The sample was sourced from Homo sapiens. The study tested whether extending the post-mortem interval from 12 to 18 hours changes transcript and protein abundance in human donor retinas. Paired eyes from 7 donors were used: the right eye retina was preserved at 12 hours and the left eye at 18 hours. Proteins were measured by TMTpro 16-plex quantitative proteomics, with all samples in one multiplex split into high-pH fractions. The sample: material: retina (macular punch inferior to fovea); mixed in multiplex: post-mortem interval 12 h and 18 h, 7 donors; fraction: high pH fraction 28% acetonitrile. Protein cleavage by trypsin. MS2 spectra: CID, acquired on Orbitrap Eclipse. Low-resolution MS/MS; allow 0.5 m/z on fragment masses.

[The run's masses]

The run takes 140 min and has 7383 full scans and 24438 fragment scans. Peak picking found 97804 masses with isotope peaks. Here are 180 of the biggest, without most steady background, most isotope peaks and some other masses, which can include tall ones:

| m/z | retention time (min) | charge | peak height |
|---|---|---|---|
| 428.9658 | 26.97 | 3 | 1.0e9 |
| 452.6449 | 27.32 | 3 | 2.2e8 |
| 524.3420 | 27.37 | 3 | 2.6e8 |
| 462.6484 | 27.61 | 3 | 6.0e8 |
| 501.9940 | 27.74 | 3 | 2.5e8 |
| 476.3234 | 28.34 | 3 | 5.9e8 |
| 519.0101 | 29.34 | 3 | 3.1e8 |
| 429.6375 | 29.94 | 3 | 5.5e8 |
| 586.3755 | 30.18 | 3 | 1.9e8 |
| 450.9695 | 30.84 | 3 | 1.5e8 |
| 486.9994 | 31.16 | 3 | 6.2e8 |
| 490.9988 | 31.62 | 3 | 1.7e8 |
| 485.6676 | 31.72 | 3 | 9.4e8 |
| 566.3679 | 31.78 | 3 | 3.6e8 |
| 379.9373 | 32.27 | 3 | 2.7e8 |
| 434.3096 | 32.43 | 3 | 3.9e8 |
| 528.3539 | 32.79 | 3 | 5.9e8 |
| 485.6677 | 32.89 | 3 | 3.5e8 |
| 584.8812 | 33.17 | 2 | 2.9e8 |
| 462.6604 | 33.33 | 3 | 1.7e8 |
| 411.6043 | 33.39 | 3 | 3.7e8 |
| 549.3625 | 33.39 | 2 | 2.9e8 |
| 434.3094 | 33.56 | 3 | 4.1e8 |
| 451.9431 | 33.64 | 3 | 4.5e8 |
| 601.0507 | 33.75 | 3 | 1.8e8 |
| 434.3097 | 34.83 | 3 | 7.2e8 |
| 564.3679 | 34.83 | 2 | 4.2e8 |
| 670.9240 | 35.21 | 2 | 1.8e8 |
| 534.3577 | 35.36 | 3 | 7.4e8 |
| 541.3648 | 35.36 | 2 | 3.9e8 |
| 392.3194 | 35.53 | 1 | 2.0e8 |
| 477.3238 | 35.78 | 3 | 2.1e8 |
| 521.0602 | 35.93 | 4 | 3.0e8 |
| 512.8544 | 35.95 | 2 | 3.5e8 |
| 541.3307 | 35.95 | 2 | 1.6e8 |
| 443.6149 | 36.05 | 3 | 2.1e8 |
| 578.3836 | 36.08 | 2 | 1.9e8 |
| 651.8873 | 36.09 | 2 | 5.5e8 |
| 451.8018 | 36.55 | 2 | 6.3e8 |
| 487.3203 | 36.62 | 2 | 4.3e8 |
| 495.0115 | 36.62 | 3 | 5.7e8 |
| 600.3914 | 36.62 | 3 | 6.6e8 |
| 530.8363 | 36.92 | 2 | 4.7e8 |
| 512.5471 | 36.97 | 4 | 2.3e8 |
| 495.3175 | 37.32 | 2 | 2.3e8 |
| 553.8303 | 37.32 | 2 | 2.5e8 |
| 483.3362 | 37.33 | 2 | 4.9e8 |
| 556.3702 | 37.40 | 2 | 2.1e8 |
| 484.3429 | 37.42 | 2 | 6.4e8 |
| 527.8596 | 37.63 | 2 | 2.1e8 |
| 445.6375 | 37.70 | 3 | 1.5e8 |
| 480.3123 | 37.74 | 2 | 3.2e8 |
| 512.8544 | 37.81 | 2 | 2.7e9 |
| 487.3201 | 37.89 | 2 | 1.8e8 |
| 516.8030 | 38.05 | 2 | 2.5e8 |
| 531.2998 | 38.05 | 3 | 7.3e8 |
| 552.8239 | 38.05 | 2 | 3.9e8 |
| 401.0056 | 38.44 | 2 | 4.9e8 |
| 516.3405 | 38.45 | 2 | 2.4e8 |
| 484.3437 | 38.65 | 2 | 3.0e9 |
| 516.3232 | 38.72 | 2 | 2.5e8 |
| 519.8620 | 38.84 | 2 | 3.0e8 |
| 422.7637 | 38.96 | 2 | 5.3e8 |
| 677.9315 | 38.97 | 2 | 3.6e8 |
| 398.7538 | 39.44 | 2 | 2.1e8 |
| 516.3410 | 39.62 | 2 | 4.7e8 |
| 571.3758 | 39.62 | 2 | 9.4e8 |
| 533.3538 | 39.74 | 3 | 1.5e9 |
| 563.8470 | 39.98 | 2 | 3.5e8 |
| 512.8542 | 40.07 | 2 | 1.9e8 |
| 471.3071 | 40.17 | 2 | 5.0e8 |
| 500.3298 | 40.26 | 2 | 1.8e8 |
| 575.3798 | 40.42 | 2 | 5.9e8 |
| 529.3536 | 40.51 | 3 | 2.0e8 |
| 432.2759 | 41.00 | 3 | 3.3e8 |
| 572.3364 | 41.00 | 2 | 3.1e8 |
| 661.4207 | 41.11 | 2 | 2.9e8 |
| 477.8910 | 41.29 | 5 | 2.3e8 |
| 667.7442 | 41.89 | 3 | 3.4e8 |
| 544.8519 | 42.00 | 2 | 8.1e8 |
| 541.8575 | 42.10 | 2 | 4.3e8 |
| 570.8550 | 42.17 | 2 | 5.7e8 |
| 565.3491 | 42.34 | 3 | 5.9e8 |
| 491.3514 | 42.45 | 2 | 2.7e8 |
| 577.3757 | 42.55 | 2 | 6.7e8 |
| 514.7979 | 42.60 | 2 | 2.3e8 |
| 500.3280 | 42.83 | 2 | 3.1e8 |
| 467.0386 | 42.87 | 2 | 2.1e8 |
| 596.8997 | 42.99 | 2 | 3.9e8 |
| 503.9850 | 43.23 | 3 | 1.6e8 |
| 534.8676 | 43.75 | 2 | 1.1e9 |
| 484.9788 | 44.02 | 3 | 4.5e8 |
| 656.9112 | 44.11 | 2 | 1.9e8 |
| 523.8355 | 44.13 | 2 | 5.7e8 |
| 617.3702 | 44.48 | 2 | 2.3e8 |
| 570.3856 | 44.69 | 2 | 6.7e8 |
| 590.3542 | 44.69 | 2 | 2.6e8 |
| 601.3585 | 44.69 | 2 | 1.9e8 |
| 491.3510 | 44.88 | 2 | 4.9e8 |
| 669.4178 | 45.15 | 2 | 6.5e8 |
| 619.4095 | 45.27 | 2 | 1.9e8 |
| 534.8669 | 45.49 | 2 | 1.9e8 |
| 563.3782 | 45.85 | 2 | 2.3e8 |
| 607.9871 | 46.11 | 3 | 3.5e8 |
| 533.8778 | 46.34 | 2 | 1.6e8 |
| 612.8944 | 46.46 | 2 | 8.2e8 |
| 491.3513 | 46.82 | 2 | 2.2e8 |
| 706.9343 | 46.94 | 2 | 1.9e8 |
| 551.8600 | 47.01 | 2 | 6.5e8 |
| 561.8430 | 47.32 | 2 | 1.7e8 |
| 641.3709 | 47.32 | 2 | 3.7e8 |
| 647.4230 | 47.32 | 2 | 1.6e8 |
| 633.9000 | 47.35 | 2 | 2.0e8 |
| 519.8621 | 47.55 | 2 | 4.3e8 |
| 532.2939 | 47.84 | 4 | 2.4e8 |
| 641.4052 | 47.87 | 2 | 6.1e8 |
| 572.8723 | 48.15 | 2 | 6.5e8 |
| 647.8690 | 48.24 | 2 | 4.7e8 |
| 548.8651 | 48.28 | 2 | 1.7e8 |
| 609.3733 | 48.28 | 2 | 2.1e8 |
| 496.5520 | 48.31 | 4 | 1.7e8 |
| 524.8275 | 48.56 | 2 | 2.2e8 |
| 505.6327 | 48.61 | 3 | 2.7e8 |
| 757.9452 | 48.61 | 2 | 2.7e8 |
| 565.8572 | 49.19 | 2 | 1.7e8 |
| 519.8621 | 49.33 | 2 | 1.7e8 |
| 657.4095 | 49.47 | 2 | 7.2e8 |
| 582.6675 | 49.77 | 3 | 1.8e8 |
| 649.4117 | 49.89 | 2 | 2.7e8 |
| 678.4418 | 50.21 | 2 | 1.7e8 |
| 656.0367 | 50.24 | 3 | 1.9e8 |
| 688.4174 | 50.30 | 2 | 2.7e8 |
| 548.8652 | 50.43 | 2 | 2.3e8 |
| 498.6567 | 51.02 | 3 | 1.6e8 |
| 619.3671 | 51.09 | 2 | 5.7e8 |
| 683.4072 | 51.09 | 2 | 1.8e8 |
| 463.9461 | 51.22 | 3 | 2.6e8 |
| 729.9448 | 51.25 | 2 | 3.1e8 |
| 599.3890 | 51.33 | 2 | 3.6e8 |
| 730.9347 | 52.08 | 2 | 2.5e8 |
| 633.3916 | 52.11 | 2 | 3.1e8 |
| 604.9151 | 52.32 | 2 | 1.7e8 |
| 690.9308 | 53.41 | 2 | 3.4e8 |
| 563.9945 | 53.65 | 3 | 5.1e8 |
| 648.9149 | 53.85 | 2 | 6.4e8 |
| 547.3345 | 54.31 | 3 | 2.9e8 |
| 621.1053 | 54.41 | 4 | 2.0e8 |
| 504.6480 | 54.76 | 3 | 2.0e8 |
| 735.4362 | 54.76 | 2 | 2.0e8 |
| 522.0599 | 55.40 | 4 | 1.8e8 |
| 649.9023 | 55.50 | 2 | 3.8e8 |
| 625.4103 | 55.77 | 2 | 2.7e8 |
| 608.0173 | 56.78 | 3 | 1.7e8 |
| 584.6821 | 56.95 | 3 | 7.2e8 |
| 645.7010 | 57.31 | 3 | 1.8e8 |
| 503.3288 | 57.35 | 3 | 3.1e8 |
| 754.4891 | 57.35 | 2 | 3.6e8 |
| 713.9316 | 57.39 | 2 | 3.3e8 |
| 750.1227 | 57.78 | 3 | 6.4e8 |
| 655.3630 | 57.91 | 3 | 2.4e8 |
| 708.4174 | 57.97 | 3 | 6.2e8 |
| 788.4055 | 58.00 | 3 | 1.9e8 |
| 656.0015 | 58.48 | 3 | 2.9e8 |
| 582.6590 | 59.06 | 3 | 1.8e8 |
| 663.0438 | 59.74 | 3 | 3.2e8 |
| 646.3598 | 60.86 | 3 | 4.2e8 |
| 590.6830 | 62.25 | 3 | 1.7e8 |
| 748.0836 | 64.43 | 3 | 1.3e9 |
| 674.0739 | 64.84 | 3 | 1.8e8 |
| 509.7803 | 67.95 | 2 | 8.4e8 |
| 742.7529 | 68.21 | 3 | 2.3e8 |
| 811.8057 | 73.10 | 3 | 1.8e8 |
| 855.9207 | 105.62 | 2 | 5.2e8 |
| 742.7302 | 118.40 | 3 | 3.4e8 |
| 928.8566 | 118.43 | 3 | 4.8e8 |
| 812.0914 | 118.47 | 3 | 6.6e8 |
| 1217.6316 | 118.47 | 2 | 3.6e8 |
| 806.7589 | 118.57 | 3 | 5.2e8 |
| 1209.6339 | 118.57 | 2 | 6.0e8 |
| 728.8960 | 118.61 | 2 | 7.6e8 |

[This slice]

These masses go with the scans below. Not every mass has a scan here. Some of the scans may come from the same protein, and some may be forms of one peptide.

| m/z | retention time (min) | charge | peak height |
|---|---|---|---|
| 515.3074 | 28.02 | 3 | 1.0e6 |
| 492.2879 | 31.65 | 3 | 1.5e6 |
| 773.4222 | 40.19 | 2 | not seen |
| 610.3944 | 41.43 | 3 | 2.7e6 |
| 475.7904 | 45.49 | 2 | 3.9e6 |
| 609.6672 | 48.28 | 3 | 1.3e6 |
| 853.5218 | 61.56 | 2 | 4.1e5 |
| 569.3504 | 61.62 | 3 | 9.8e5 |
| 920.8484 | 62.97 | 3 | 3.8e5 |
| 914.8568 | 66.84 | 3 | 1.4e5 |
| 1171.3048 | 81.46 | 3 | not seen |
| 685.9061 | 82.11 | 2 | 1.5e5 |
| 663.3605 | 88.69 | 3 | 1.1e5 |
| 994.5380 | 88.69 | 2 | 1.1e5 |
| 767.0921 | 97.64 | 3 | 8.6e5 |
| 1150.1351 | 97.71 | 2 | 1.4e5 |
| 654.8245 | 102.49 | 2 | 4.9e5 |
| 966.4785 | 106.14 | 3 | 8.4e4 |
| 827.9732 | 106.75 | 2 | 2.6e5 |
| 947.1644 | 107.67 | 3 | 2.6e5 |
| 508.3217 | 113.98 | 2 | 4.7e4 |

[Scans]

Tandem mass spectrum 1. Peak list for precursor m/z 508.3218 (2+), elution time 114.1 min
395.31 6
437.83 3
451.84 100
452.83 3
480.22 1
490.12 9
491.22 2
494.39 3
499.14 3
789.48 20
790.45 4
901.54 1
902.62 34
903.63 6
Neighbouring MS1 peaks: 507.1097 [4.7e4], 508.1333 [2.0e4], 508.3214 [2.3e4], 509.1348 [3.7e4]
Peak annotations: -
Putative peptide: no confident match

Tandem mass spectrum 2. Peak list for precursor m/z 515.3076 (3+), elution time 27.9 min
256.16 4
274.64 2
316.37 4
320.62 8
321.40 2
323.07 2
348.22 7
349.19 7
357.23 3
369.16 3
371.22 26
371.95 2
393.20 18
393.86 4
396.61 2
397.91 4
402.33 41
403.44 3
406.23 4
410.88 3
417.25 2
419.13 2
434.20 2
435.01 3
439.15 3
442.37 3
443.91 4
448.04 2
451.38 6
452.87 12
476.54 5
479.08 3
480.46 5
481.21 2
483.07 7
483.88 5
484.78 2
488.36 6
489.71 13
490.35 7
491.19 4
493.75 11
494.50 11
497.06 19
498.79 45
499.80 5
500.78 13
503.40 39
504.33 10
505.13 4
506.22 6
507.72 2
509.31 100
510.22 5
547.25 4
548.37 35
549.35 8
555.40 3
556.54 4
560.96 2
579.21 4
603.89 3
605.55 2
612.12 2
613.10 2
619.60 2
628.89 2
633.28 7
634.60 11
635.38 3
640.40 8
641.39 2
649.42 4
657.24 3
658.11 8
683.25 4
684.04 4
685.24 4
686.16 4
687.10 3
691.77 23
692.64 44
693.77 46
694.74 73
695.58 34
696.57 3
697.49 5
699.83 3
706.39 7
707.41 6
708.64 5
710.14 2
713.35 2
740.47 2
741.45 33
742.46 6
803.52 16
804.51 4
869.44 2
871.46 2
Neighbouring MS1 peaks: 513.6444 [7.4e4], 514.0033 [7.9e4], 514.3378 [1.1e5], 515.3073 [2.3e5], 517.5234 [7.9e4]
Peak annotations: y1 = 451.38 | y2 = 548.37 | y3 = 649.42 | y4 = 706.39 | y5 = 803.52 | y5++ = 402.33 | y6++ = 452.87 | b1 = 406.23 | b2 = 503.40 | b3 = 640.40 | b4 = 741.45 | b4++ = 371.22 | b7++ = 498.79 | b7-H2O++ = 489.71 | precursor-H2O+++ = 509.31 | b2 13C = 504.33 | y2 13C = 549.35 | b3 13C = 641.39 | b4 13C = 742.46 | y5 13C = 804.51
Putative peptide: (+304.21)-TPHTPGTPK(+304.21) [confident]
Protein: Microtubule-associated protein 2 (MAP2, P11137)

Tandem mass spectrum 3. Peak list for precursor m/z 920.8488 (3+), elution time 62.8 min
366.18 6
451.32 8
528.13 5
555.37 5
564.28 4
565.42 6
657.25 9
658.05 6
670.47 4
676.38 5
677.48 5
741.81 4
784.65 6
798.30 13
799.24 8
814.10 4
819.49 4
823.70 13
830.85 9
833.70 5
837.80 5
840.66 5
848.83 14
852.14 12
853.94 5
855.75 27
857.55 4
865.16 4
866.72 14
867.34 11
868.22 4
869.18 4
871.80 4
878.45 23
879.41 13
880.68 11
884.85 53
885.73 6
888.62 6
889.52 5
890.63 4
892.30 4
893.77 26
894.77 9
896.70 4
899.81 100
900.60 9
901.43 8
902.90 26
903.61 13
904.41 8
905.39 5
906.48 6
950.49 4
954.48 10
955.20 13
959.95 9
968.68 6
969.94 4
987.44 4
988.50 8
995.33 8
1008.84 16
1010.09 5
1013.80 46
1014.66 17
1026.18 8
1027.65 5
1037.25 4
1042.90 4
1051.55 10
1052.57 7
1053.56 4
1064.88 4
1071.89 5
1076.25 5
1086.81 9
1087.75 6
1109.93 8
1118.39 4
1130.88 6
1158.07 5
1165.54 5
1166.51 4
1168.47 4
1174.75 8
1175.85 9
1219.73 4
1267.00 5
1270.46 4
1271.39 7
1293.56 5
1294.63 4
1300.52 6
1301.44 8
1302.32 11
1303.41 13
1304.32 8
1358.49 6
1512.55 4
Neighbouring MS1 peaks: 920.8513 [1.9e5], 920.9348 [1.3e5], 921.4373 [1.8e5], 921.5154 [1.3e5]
Peak annotations: y1 = 451.32 | y2 = 565.42 | y5 = 954.48 | y6 = 1051.55 | y7 = 1165.54 | b2 = 564.28 | b4 = 1109.93 | b8++ = 798.30 | b9++ = 855.75 | b11++ = 968.68 | y6 13C = 1052.57 | y7 13C = 1166.51
Putative peptide: (+304.21)-MQLK(+304.21)PM(+15.99)EINPEM(+15.99)LNK(+304.21) [probable]
Protein: Ubiquitin carboxyl-terminal hydrolase isozyme L1 (UCHL1, P09936)

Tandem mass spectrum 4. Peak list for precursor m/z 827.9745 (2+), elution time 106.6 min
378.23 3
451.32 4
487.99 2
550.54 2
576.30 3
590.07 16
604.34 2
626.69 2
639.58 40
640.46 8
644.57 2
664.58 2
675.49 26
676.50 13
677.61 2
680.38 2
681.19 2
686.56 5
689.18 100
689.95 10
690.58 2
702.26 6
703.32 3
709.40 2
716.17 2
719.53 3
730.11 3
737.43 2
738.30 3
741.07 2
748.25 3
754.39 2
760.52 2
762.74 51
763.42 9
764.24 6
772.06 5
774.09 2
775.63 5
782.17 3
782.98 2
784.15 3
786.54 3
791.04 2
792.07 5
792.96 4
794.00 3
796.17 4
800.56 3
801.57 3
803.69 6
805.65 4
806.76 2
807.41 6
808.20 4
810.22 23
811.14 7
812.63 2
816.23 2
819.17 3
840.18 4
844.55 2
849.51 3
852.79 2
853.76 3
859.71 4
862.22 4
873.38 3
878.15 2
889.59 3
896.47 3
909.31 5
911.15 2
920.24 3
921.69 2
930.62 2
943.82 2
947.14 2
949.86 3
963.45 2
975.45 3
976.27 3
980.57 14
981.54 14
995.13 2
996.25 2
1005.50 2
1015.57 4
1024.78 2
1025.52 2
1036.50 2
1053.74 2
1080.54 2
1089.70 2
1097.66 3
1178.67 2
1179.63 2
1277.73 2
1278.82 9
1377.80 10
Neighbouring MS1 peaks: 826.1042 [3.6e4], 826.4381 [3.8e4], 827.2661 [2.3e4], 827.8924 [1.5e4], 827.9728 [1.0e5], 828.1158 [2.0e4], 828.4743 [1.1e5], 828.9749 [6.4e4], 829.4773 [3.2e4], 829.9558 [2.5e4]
Peak annotations: y8 = 980.57 | b3 = 576.30 | b4 = 675.49 | b7 = 1015.57 | b8 = 1178.67 | b9 = 1277.73 | y6-NH3 = 737.43 | b4 13C = 676.50
Putative peptide: (+304.21)-TGLVPENYVVFL [probable]
Protein: Rho GTPase-activating protein 42 (ARHGAP42, A6NI28)

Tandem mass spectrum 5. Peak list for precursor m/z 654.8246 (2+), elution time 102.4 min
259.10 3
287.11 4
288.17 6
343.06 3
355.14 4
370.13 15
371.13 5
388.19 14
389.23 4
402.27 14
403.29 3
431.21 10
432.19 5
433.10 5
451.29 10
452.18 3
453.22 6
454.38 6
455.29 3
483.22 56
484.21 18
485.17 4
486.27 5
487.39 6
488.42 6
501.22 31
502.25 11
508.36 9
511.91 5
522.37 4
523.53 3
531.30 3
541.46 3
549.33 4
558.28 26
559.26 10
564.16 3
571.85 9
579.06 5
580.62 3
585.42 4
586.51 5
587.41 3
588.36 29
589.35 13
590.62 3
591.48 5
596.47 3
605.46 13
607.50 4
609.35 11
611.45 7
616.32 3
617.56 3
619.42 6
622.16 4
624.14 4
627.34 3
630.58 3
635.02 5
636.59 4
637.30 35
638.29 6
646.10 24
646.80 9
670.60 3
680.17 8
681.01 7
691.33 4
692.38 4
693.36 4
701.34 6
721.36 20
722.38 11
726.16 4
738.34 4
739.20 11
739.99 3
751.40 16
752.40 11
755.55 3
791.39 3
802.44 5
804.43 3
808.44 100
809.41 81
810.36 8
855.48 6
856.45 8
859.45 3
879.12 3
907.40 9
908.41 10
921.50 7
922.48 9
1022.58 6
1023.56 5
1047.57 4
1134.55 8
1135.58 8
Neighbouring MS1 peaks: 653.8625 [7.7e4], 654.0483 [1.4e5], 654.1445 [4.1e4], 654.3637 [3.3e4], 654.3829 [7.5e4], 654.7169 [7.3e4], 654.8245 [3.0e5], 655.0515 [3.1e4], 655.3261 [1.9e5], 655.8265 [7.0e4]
Peak annotations: y2 = 288.17 | y3 = 402.27 | y4 = 588.36 | y5 = 751.40 | y6 = 808.44 | y7 = 921.50 | y8 = 1022.58 | b2 = 287.11 | b3 = 388.19 | b4 = 501.22 | b5 = 558.28 | b6 = 721.36 | b7 = 907.40 | b9 = 1134.55 | y6-NH3 = 791.39 | b3-H2O = 370.13 | b4-H2O = 483.22 | a2 = 259.10 | a6 = 693.36 | precursor-H2O++ = 646.10 | precursor-NH3++ = 646.80 | b3-H2O 13C = 371.13 | b3 13C = 389.23 | y3 13C = 403.29 | b4-H2O 13C = 484.21 | b4 13C = 502.25 | b5 13C = 559.26 | y4 13C = 589.35 | b6 13C = 722.38
Putative peptide: (+42.01)-PM(+15.99)TLGYWNIR [confident]
Protein: Glutathione S-transferase Mu 2 (GSTM2, P28161)

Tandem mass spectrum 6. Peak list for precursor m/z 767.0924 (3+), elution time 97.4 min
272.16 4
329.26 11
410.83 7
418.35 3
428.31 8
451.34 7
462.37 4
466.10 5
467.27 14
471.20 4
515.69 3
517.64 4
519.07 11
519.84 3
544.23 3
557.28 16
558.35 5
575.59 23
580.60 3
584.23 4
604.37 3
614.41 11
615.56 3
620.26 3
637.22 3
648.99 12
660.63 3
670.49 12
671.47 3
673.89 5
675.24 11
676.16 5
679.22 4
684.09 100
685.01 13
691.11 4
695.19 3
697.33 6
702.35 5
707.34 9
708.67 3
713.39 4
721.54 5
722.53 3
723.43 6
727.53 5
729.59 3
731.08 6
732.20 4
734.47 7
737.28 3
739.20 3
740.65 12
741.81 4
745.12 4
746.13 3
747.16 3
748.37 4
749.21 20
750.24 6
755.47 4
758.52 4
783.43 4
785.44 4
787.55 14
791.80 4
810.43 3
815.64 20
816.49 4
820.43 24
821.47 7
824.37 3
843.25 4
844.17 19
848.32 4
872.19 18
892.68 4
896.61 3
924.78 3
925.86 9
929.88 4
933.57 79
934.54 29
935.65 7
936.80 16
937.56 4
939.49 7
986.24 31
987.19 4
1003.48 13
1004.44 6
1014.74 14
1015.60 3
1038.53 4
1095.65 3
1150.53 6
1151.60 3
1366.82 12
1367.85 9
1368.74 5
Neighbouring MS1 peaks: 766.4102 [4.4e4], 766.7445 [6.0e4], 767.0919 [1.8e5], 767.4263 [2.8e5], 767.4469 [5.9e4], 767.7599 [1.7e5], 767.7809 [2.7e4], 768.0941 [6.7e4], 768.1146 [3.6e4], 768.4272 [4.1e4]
Peak annotations: y2 = 272.16 | y3 = 329.26 | y4 = 428.31 | y5 = 557.28 | y6 = 670.49 | y7 = 783.43 | y8 = 896.61 | y13 = 1366.82 | y13++ = 684.09 | y14++ = 740.65 | b3 = 707.34 | b4 = 820.43 | b5++ = 467.27 | b12++ = 815.64 | b13++ = 872.19 | b14++ = 936.80 | b15++ = 986.24 | b16++ = 1014.74 | b5 or y17++ = 933.57 | y5 13C = 558.35 | y6 13C = 671.47 | b4 13C = 821.47 | y13 13C = 1367.85
Putative peptide: (+304.21)-ESWLLPGSNDLLLEVGPR [confident]
Protein: Phosphoribosylformylglycinamidine synthase (PFAS, O15067)

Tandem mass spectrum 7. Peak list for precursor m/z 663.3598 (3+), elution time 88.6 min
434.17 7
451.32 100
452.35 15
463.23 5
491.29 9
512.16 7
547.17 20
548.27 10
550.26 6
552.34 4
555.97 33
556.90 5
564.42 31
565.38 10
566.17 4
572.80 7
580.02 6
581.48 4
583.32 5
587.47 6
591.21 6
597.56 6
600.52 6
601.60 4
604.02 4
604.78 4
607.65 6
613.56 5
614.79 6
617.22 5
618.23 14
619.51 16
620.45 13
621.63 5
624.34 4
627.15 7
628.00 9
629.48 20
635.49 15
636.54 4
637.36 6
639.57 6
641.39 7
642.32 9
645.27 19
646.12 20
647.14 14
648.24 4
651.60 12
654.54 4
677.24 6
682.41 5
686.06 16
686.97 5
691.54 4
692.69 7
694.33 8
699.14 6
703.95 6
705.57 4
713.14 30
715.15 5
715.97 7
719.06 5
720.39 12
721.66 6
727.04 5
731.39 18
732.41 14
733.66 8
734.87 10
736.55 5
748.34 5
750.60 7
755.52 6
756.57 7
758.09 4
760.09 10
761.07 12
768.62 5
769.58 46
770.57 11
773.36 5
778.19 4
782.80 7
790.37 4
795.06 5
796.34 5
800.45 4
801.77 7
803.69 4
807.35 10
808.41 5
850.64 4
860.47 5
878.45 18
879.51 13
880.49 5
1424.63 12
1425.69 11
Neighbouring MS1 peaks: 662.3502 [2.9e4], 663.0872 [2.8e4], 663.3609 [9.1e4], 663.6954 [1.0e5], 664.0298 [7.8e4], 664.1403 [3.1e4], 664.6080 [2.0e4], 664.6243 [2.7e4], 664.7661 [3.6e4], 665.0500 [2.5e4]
Peak annotations: y1 = 451.32 | y3 = 635.49 | y5 = 878.45 | y9 = 1424.63 | y9++ = 713.14 | b2 = 564.42 | b6++ = 555.97 | b10++ = 769.58 | y4-H2O = 731.39 | y1 13C = 452.35 | b2 13C = 565.38 | y3 13C = 636.54 | y5 13C = 879.51 | y9 13C = 1425.69
Putative peptide: (+304.21)-VC(+57.02)WC(+57.02)LSENIAK(+304.21) [probable]
Protein: Regulator of G-protein signaling 3 (RGS3, P49796)

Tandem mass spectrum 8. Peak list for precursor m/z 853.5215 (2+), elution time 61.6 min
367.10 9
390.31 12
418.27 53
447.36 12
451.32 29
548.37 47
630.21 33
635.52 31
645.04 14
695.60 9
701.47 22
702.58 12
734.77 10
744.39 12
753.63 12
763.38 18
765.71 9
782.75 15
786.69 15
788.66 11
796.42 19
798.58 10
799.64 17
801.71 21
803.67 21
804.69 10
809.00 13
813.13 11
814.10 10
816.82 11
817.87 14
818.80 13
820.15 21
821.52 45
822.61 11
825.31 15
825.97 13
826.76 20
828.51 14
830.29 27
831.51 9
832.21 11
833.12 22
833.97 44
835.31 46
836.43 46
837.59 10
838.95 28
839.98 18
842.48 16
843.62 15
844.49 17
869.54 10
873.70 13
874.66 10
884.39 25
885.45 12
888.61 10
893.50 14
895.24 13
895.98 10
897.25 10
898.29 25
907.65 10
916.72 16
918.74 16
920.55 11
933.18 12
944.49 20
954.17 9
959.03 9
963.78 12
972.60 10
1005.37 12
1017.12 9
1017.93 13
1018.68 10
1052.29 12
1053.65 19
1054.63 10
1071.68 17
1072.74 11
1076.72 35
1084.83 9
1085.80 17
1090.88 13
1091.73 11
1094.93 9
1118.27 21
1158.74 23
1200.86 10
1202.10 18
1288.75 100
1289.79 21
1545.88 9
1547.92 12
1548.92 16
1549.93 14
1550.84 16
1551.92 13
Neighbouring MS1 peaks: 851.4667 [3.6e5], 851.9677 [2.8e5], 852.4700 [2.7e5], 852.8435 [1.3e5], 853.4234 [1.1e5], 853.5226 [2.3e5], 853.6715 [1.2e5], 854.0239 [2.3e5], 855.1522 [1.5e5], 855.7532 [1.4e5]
Peak annotations: y1 = 451.32 | y2 = 548.37 | y3 = 635.52 | y5 = 821.52 | y6 = 920.55 | y8 = 1076.72 | y10 = 1288.75 | y10++ = 645.04 | b1 = 418.27 | b3 = 630.21 | b7 = 972.60 | b8 = 1071.68 | b9 = 1158.74 | b8-H2O = 1053.65 | a1 = 390.31 | precursor-H2O++ = 844.49 | y5 13C = 822.61 | b8-H2O 13C = 1054.63 | b8 13C = 1072.74 | y10 13C = 1289.79
Putative peptide: (+304.21)-IPDGVVSVSPK(+304.21) [confident]
Protein: Calsyntenin-1 (CLSTN1, O94985)

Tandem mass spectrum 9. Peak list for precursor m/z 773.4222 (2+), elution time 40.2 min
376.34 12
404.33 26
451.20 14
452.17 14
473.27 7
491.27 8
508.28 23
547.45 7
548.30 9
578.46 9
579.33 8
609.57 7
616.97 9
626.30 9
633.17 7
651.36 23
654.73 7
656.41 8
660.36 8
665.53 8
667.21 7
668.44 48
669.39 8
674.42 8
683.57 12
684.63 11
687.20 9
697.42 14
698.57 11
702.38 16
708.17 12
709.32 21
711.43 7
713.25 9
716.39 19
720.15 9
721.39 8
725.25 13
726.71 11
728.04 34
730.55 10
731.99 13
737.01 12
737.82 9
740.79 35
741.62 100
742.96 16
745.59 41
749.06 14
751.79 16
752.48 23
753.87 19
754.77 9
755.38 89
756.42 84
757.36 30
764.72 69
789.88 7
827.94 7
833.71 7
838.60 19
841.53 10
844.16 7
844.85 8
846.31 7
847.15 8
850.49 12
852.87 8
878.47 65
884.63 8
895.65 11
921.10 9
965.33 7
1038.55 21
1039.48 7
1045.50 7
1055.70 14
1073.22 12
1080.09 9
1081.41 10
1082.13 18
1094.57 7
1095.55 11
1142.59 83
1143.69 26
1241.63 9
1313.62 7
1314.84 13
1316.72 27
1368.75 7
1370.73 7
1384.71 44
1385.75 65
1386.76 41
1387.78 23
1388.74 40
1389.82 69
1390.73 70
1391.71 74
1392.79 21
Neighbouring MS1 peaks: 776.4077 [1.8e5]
Peak annotations: y1 = 451.20 | y2 = 508.28 | y3 = 668.44 | y5 = 895.65 | y7 = 1142.59 | b1 = 404.33 | b3 = 651.36 | b5 = 878.47 | b6 = 1038.55 | b7 = 1095.55 | b2-H2O = 473.27 | a1 = 376.34 | a5 = 850.49 | precursor-H2O++ = 764.72 | y3 13C = 669.39 | b6 13C = 1039.48 | y7 13C = 1143.69
Putative peptide: (+304.21)-VSC(+57.02)NIC(+57.02)GK(+304.21) [confident]
Protein: Vascular endothelial zinc finger 1 (VEZF1, Q14119)

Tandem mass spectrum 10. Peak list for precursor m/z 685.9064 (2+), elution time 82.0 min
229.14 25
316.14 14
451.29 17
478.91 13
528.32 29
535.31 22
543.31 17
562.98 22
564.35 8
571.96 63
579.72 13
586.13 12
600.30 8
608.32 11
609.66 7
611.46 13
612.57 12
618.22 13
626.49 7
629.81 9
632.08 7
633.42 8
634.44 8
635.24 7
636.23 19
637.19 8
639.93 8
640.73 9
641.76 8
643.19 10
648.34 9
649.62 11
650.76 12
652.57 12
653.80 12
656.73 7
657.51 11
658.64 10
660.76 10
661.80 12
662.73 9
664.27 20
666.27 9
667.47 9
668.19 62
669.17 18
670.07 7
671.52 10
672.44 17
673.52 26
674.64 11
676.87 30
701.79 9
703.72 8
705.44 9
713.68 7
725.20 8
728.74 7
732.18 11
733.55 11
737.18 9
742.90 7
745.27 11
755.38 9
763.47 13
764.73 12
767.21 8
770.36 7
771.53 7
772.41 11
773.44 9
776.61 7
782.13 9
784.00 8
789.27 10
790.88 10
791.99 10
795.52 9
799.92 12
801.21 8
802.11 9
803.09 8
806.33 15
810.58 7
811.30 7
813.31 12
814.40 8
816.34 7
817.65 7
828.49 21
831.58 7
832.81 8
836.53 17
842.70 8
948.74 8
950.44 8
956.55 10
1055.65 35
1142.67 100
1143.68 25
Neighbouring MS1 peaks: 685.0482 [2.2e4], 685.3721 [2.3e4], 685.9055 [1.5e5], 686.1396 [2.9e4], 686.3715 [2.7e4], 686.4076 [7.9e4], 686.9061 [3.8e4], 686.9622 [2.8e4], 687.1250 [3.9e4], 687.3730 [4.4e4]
Peak annotations: y2 = 229.14 | y3 = 316.14 | y5 = 543.31 | y8 = 836.53 | b2 = 535.31 | b5 = 828.49 | b6 = 956.55 | b7 = 1055.65 | b8 = 1142.67 | b5-H2O = 810.58 | precursor-H2O++ = 676.87 | b8 13C = 1143.68
Putative peptide: (+304.21)-MVPPVQVSPL [confident]
Protein: ATP synthase F(0) complex subunit e, mitochondrial (ATP5ME, P56385)

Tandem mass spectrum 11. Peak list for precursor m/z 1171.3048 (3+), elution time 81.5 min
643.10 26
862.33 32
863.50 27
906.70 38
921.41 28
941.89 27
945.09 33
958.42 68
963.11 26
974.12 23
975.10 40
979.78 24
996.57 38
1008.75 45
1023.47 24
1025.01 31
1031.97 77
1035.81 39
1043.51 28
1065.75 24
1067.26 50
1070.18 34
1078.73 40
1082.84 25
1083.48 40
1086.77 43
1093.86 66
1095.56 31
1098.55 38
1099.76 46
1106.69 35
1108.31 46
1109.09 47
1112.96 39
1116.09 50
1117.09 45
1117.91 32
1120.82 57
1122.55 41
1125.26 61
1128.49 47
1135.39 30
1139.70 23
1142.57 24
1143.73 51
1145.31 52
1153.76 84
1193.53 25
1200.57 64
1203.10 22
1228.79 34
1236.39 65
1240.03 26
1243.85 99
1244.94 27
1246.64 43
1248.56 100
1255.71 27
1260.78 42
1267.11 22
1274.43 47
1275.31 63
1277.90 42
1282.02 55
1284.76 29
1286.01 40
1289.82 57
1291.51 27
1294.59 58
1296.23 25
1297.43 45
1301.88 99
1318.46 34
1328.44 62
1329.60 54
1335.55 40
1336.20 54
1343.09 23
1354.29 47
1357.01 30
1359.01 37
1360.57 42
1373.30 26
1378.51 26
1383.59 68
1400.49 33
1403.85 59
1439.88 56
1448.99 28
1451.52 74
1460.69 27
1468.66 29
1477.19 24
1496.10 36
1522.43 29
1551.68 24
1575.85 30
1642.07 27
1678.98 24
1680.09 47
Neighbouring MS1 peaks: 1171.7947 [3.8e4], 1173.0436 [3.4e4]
Peak annotations: y10 = 1383.59 | b8 = 1468.66 | b11++ = 906.70 | b13++ = 1008.75 | b15++ = 1093.86 | b17++ = 1193.53 | b18++ = 1275.31 | b20++ = 1403.85 | b22++ = 1496.10 | b23-H2O++ = 1522.43 | a5 = 1139.70
Putative peptide: (+304.21)-K(+304.21)TEEAGDEIETFGLGVTYEQALAK(+304.21) [probable]
Protein: Microtubule-associated protein 2 (MAP2, P11137)

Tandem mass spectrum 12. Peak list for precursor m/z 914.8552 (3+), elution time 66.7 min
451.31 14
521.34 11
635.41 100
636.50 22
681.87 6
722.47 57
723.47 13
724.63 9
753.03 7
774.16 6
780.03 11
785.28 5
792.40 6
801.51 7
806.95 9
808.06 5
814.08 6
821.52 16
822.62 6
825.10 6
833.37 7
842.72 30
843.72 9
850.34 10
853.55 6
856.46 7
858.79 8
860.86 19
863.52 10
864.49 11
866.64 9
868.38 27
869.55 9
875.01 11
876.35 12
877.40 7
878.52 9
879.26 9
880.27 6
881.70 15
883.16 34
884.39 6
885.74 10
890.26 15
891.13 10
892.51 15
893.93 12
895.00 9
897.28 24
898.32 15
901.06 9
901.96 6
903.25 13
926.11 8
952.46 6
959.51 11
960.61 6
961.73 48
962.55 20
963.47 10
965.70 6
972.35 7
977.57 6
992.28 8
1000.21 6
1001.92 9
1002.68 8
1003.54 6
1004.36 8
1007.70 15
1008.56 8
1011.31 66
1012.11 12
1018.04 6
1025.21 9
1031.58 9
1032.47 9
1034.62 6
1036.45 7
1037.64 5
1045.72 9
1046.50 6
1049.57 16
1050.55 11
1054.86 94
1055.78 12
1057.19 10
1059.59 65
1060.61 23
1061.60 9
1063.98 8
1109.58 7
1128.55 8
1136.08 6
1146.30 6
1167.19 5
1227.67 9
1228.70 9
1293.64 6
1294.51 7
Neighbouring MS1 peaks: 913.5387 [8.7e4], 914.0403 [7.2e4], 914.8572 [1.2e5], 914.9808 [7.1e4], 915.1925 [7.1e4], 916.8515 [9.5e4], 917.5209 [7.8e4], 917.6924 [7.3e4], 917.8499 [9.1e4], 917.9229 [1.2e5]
Peak annotations: y1 = 451.31 | y3 = 635.41 | y4 = 722.47 | y5 = 821.52 | y6 = 892.51 | y8 = 1034.62 | y15++ = 842.72 | b8 = 1059.59 | b10 = 1227.67 | b17++ = 926.11 | b18++ = 961.73 | b19++ = 1011.31 | b20++ = 1054.86 | y2-NH3 = 521.34 | y16-H2O++ = 883.16 | b20-H2O++ = 1045.72 | a8 = 1031.58 | y3 13C = 636.50 | y4 13C = 723.47 | y5 13C = 822.62 | b8 13C = 1060.61 | b10 13C = 1228.70
Putative peptide: (+304.21)-PSPVSSTVPAPSPLSAAAVSPSK(+304.21) [probable]
Protein: Reticulon-4 (RTN4, Q9NQC3)

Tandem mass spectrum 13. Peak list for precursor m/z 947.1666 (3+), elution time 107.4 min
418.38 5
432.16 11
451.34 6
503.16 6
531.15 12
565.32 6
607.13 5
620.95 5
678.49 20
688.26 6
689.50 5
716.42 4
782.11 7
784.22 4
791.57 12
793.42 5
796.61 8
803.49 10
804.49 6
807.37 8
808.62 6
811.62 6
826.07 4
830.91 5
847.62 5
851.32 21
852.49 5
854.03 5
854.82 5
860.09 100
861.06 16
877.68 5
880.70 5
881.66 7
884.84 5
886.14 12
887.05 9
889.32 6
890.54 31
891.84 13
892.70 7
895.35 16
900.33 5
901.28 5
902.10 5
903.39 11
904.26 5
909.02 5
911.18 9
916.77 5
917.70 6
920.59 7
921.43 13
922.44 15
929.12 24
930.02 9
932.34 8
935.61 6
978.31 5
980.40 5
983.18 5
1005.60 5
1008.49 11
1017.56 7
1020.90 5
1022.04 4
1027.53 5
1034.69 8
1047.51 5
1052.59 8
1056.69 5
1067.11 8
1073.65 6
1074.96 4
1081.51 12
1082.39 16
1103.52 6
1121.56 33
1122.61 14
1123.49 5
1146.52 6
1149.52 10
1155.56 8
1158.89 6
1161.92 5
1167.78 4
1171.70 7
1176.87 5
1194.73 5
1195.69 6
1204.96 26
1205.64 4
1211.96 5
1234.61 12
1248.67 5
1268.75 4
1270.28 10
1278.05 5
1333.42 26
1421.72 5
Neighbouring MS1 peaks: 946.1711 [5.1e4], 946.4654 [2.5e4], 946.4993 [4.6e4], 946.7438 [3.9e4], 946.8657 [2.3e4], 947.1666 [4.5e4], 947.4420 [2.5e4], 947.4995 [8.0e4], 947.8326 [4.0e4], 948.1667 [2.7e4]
Peak annotations: y4 = 432.16 | y5 = 531.15 | y7 = 807.37 | y8 = 921.43 | y10 = 1121.56 | y11 = 1234.61 | b1 = 418.38 | b2 = 565.32 | b4 = 791.57 | b5 = 890.54 | b6 = 1005.60 | b8 = 1248.67 | b12++ = 803.49 | b13++ = 860.09 | b18++ = 1155.56 | b19++ = 1204.96 | b22++ = 1333.42 | y10-H2O = 1103.52 | b3 or y6 = 678.49 | y8-H2O or b14++ = 903.39 | b16-H2O++ or b16-NH3++ = 1008.49 | y20++ or b17++ = 1081.51 | y10 13C = 1122.61
Putative peptide: (+304.21)-IFLLVDENGDGQLSLNEFVEGAR [confident]
Protein: Guanylyl cyclase-activating protein 2 (GUCA1B, Q9UMX6)

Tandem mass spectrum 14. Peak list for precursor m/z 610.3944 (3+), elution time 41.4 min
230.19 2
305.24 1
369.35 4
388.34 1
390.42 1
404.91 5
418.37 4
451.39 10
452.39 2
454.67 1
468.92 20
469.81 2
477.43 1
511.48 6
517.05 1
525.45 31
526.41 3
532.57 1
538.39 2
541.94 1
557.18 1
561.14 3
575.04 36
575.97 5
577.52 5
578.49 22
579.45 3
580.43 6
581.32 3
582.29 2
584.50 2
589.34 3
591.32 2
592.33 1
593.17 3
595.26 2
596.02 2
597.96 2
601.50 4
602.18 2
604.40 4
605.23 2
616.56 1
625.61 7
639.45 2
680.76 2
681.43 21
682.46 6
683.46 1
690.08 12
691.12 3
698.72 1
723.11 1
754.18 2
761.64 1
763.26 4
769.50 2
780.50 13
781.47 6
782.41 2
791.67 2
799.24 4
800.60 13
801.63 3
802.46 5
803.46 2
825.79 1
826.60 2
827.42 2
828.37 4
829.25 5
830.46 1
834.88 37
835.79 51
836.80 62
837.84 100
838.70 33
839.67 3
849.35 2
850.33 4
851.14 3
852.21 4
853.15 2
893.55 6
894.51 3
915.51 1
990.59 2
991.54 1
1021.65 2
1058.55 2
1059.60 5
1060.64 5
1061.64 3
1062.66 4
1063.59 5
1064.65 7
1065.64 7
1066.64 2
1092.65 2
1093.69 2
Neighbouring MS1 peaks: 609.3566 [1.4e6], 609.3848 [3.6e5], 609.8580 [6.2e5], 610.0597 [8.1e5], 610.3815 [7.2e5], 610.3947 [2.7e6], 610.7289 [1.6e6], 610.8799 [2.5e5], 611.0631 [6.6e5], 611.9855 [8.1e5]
Peak annotations: y1 = 451.39 | y2 = 580.43 | y3 = 681.43 | y4 = 780.50 | y5 = 893.55 | y6 = 1021.65 | y6++ = 511.48 | b3++ = 468.92 | b4++ = 525.45 | b5++ = 575.04 | b6++ = 625.61 | b7++ = 690.08 | y1 13C = 452.39 | y3 13C = 682.46 | y4 13C = 781.47 | y5 13C = 894.51
Putative peptide: (+304.21)-K(+304.21)AQIVTEK(+304.21) [confident]
Protein: Reticulon-4 (RTN4, Q9NQC3)

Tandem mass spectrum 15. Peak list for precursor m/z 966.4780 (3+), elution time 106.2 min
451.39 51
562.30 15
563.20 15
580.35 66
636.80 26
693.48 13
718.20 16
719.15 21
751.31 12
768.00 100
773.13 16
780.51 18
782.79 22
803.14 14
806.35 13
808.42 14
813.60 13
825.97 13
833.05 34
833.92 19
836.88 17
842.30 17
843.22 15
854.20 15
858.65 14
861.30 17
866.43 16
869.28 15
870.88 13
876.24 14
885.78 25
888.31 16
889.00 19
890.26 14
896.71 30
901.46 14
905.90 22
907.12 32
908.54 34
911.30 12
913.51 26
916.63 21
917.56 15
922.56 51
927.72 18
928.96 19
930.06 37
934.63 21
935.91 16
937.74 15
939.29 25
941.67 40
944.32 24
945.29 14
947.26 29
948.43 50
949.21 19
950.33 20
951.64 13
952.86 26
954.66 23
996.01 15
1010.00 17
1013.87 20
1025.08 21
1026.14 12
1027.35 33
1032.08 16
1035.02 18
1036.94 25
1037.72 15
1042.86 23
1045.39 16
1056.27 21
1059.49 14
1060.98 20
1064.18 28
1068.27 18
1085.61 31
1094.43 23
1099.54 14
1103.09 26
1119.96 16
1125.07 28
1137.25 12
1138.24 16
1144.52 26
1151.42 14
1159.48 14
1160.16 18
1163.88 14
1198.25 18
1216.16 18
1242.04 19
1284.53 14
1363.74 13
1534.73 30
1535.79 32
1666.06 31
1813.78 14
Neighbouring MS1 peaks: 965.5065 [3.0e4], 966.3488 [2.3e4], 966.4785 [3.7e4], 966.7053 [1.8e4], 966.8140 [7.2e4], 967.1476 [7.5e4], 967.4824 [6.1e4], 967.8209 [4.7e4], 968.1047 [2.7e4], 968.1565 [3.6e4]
Peak annotations: y1 = 451.39 | y2 = 580.35 | y3 = 693.48 | y5 = 922.56 | y6 = 1085.61 | y8 = 1363.74 | y10++ = 813.60 | y12++ = 951.64 | b9++ = 636.80 | b11 = 1534.73 | b11++ = 768.00 | b13++ = 907.12 | b16++ = 1103.09 | b17++ = 1159.48 | y4 or b5-H2O = 808.42 | b11 13C = 1535.79
Putative peptide: (+304.21)-SFDDGLGFEYVMFYNDIEK(+304.21) [confident]
Protein: Acyl-coenzyme A thioesterase THEM4 (THEM4, Q5T1C6)

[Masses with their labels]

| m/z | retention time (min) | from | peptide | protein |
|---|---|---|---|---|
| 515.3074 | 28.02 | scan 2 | (+304.21)-TPHTPGTPK(+304.21) | MAP2 |
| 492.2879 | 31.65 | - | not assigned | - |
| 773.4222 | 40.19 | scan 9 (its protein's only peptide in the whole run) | (+304.21)-VSC(+57.02)NIC(+57.02)GK(+304.21) | VEZF1 (rests on one peptide) |
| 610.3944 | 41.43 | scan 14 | (+304.21)-K(+304.21)AQIVTEK(+304.21) | RTN4 |
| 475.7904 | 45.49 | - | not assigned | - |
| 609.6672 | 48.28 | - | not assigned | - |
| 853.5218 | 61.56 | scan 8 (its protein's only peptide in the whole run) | (+304.21)-IPDGVVSVSPK(+304.21) | CLSTN1 (rests on one peptide) |
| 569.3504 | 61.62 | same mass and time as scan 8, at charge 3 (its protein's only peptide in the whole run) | (+304.21)-IPDGVVSVSPK(+304.21) | CLSTN1 (rests on one peptide) |
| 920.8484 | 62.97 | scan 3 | (+304.21)-MQLK(+304.21)PM(+15.99)EINPEM(+15.99)LNK(+304.21) | UCHL1 |
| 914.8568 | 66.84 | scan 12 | (+304.21)-PSPVSSTVPAPSPLSAAAVSPSK(+304.21) | RTN4 |
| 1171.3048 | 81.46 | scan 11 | (+304.21)-K(+304.21)TEEAGDEIETFGLGVTYEQALAK(+304.21) | MAP2 |
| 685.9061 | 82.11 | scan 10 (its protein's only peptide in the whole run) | (+304.21)-MVPPVQVSPL | ATP5ME (rests on one peptide) |
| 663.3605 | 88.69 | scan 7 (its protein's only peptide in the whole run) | (+304.21)-VC(+57.02)WC(+57.02)LSENIAK(+304.21) | RGS3 (rests on one peptide) |
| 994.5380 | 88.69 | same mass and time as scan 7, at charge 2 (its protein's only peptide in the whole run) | (+304.21)-VC(+57.02)WC(+57.02)LSENIAK(+304.21) | RGS3 (rests on one peptide) |
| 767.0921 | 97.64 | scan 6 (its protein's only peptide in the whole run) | (+304.21)-ESWLLPGSNDLLLEVGPR | PFAS (rests on one peptide) |
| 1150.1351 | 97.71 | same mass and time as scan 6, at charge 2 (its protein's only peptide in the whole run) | (+304.21)-ESWLLPGSNDLLLEVGPR | PFAS (rests on one peptide) |
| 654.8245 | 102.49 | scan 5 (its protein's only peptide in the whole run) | (+42.01)-PM(+15.99)TLGYWNIR | GSTM2 (rests on one peptide) |
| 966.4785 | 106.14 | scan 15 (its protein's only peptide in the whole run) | (+304.21)-SFDDGLGFEYVMFYNDIEK(+304.21) | THEM4 (rests on one peptide) |
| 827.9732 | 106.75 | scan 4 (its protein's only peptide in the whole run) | (+304.21)-TGLVPENYVVFL | ARHGAP42 (rests on one peptide) |
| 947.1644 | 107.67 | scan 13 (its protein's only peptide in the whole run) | (+304.21)-IFLLVDENGDGQLSLNEFVEGAR | GUCA1B (rests on one peptide) |
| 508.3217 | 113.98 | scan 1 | not assigned | - |

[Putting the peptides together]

- Scans 2 and 11: 2 peptides of Microtubule-associated protein 2 (MAP2, P11137). These scans cover residues 979-1002 and 1625-1633 of its 1827 residues.
- Scans 12 and 14: 2 peptides of Reticulon-4 (RTN4, Q9NQC3). These scans cover residues 110-132 and 501-508 of its 1192 residues.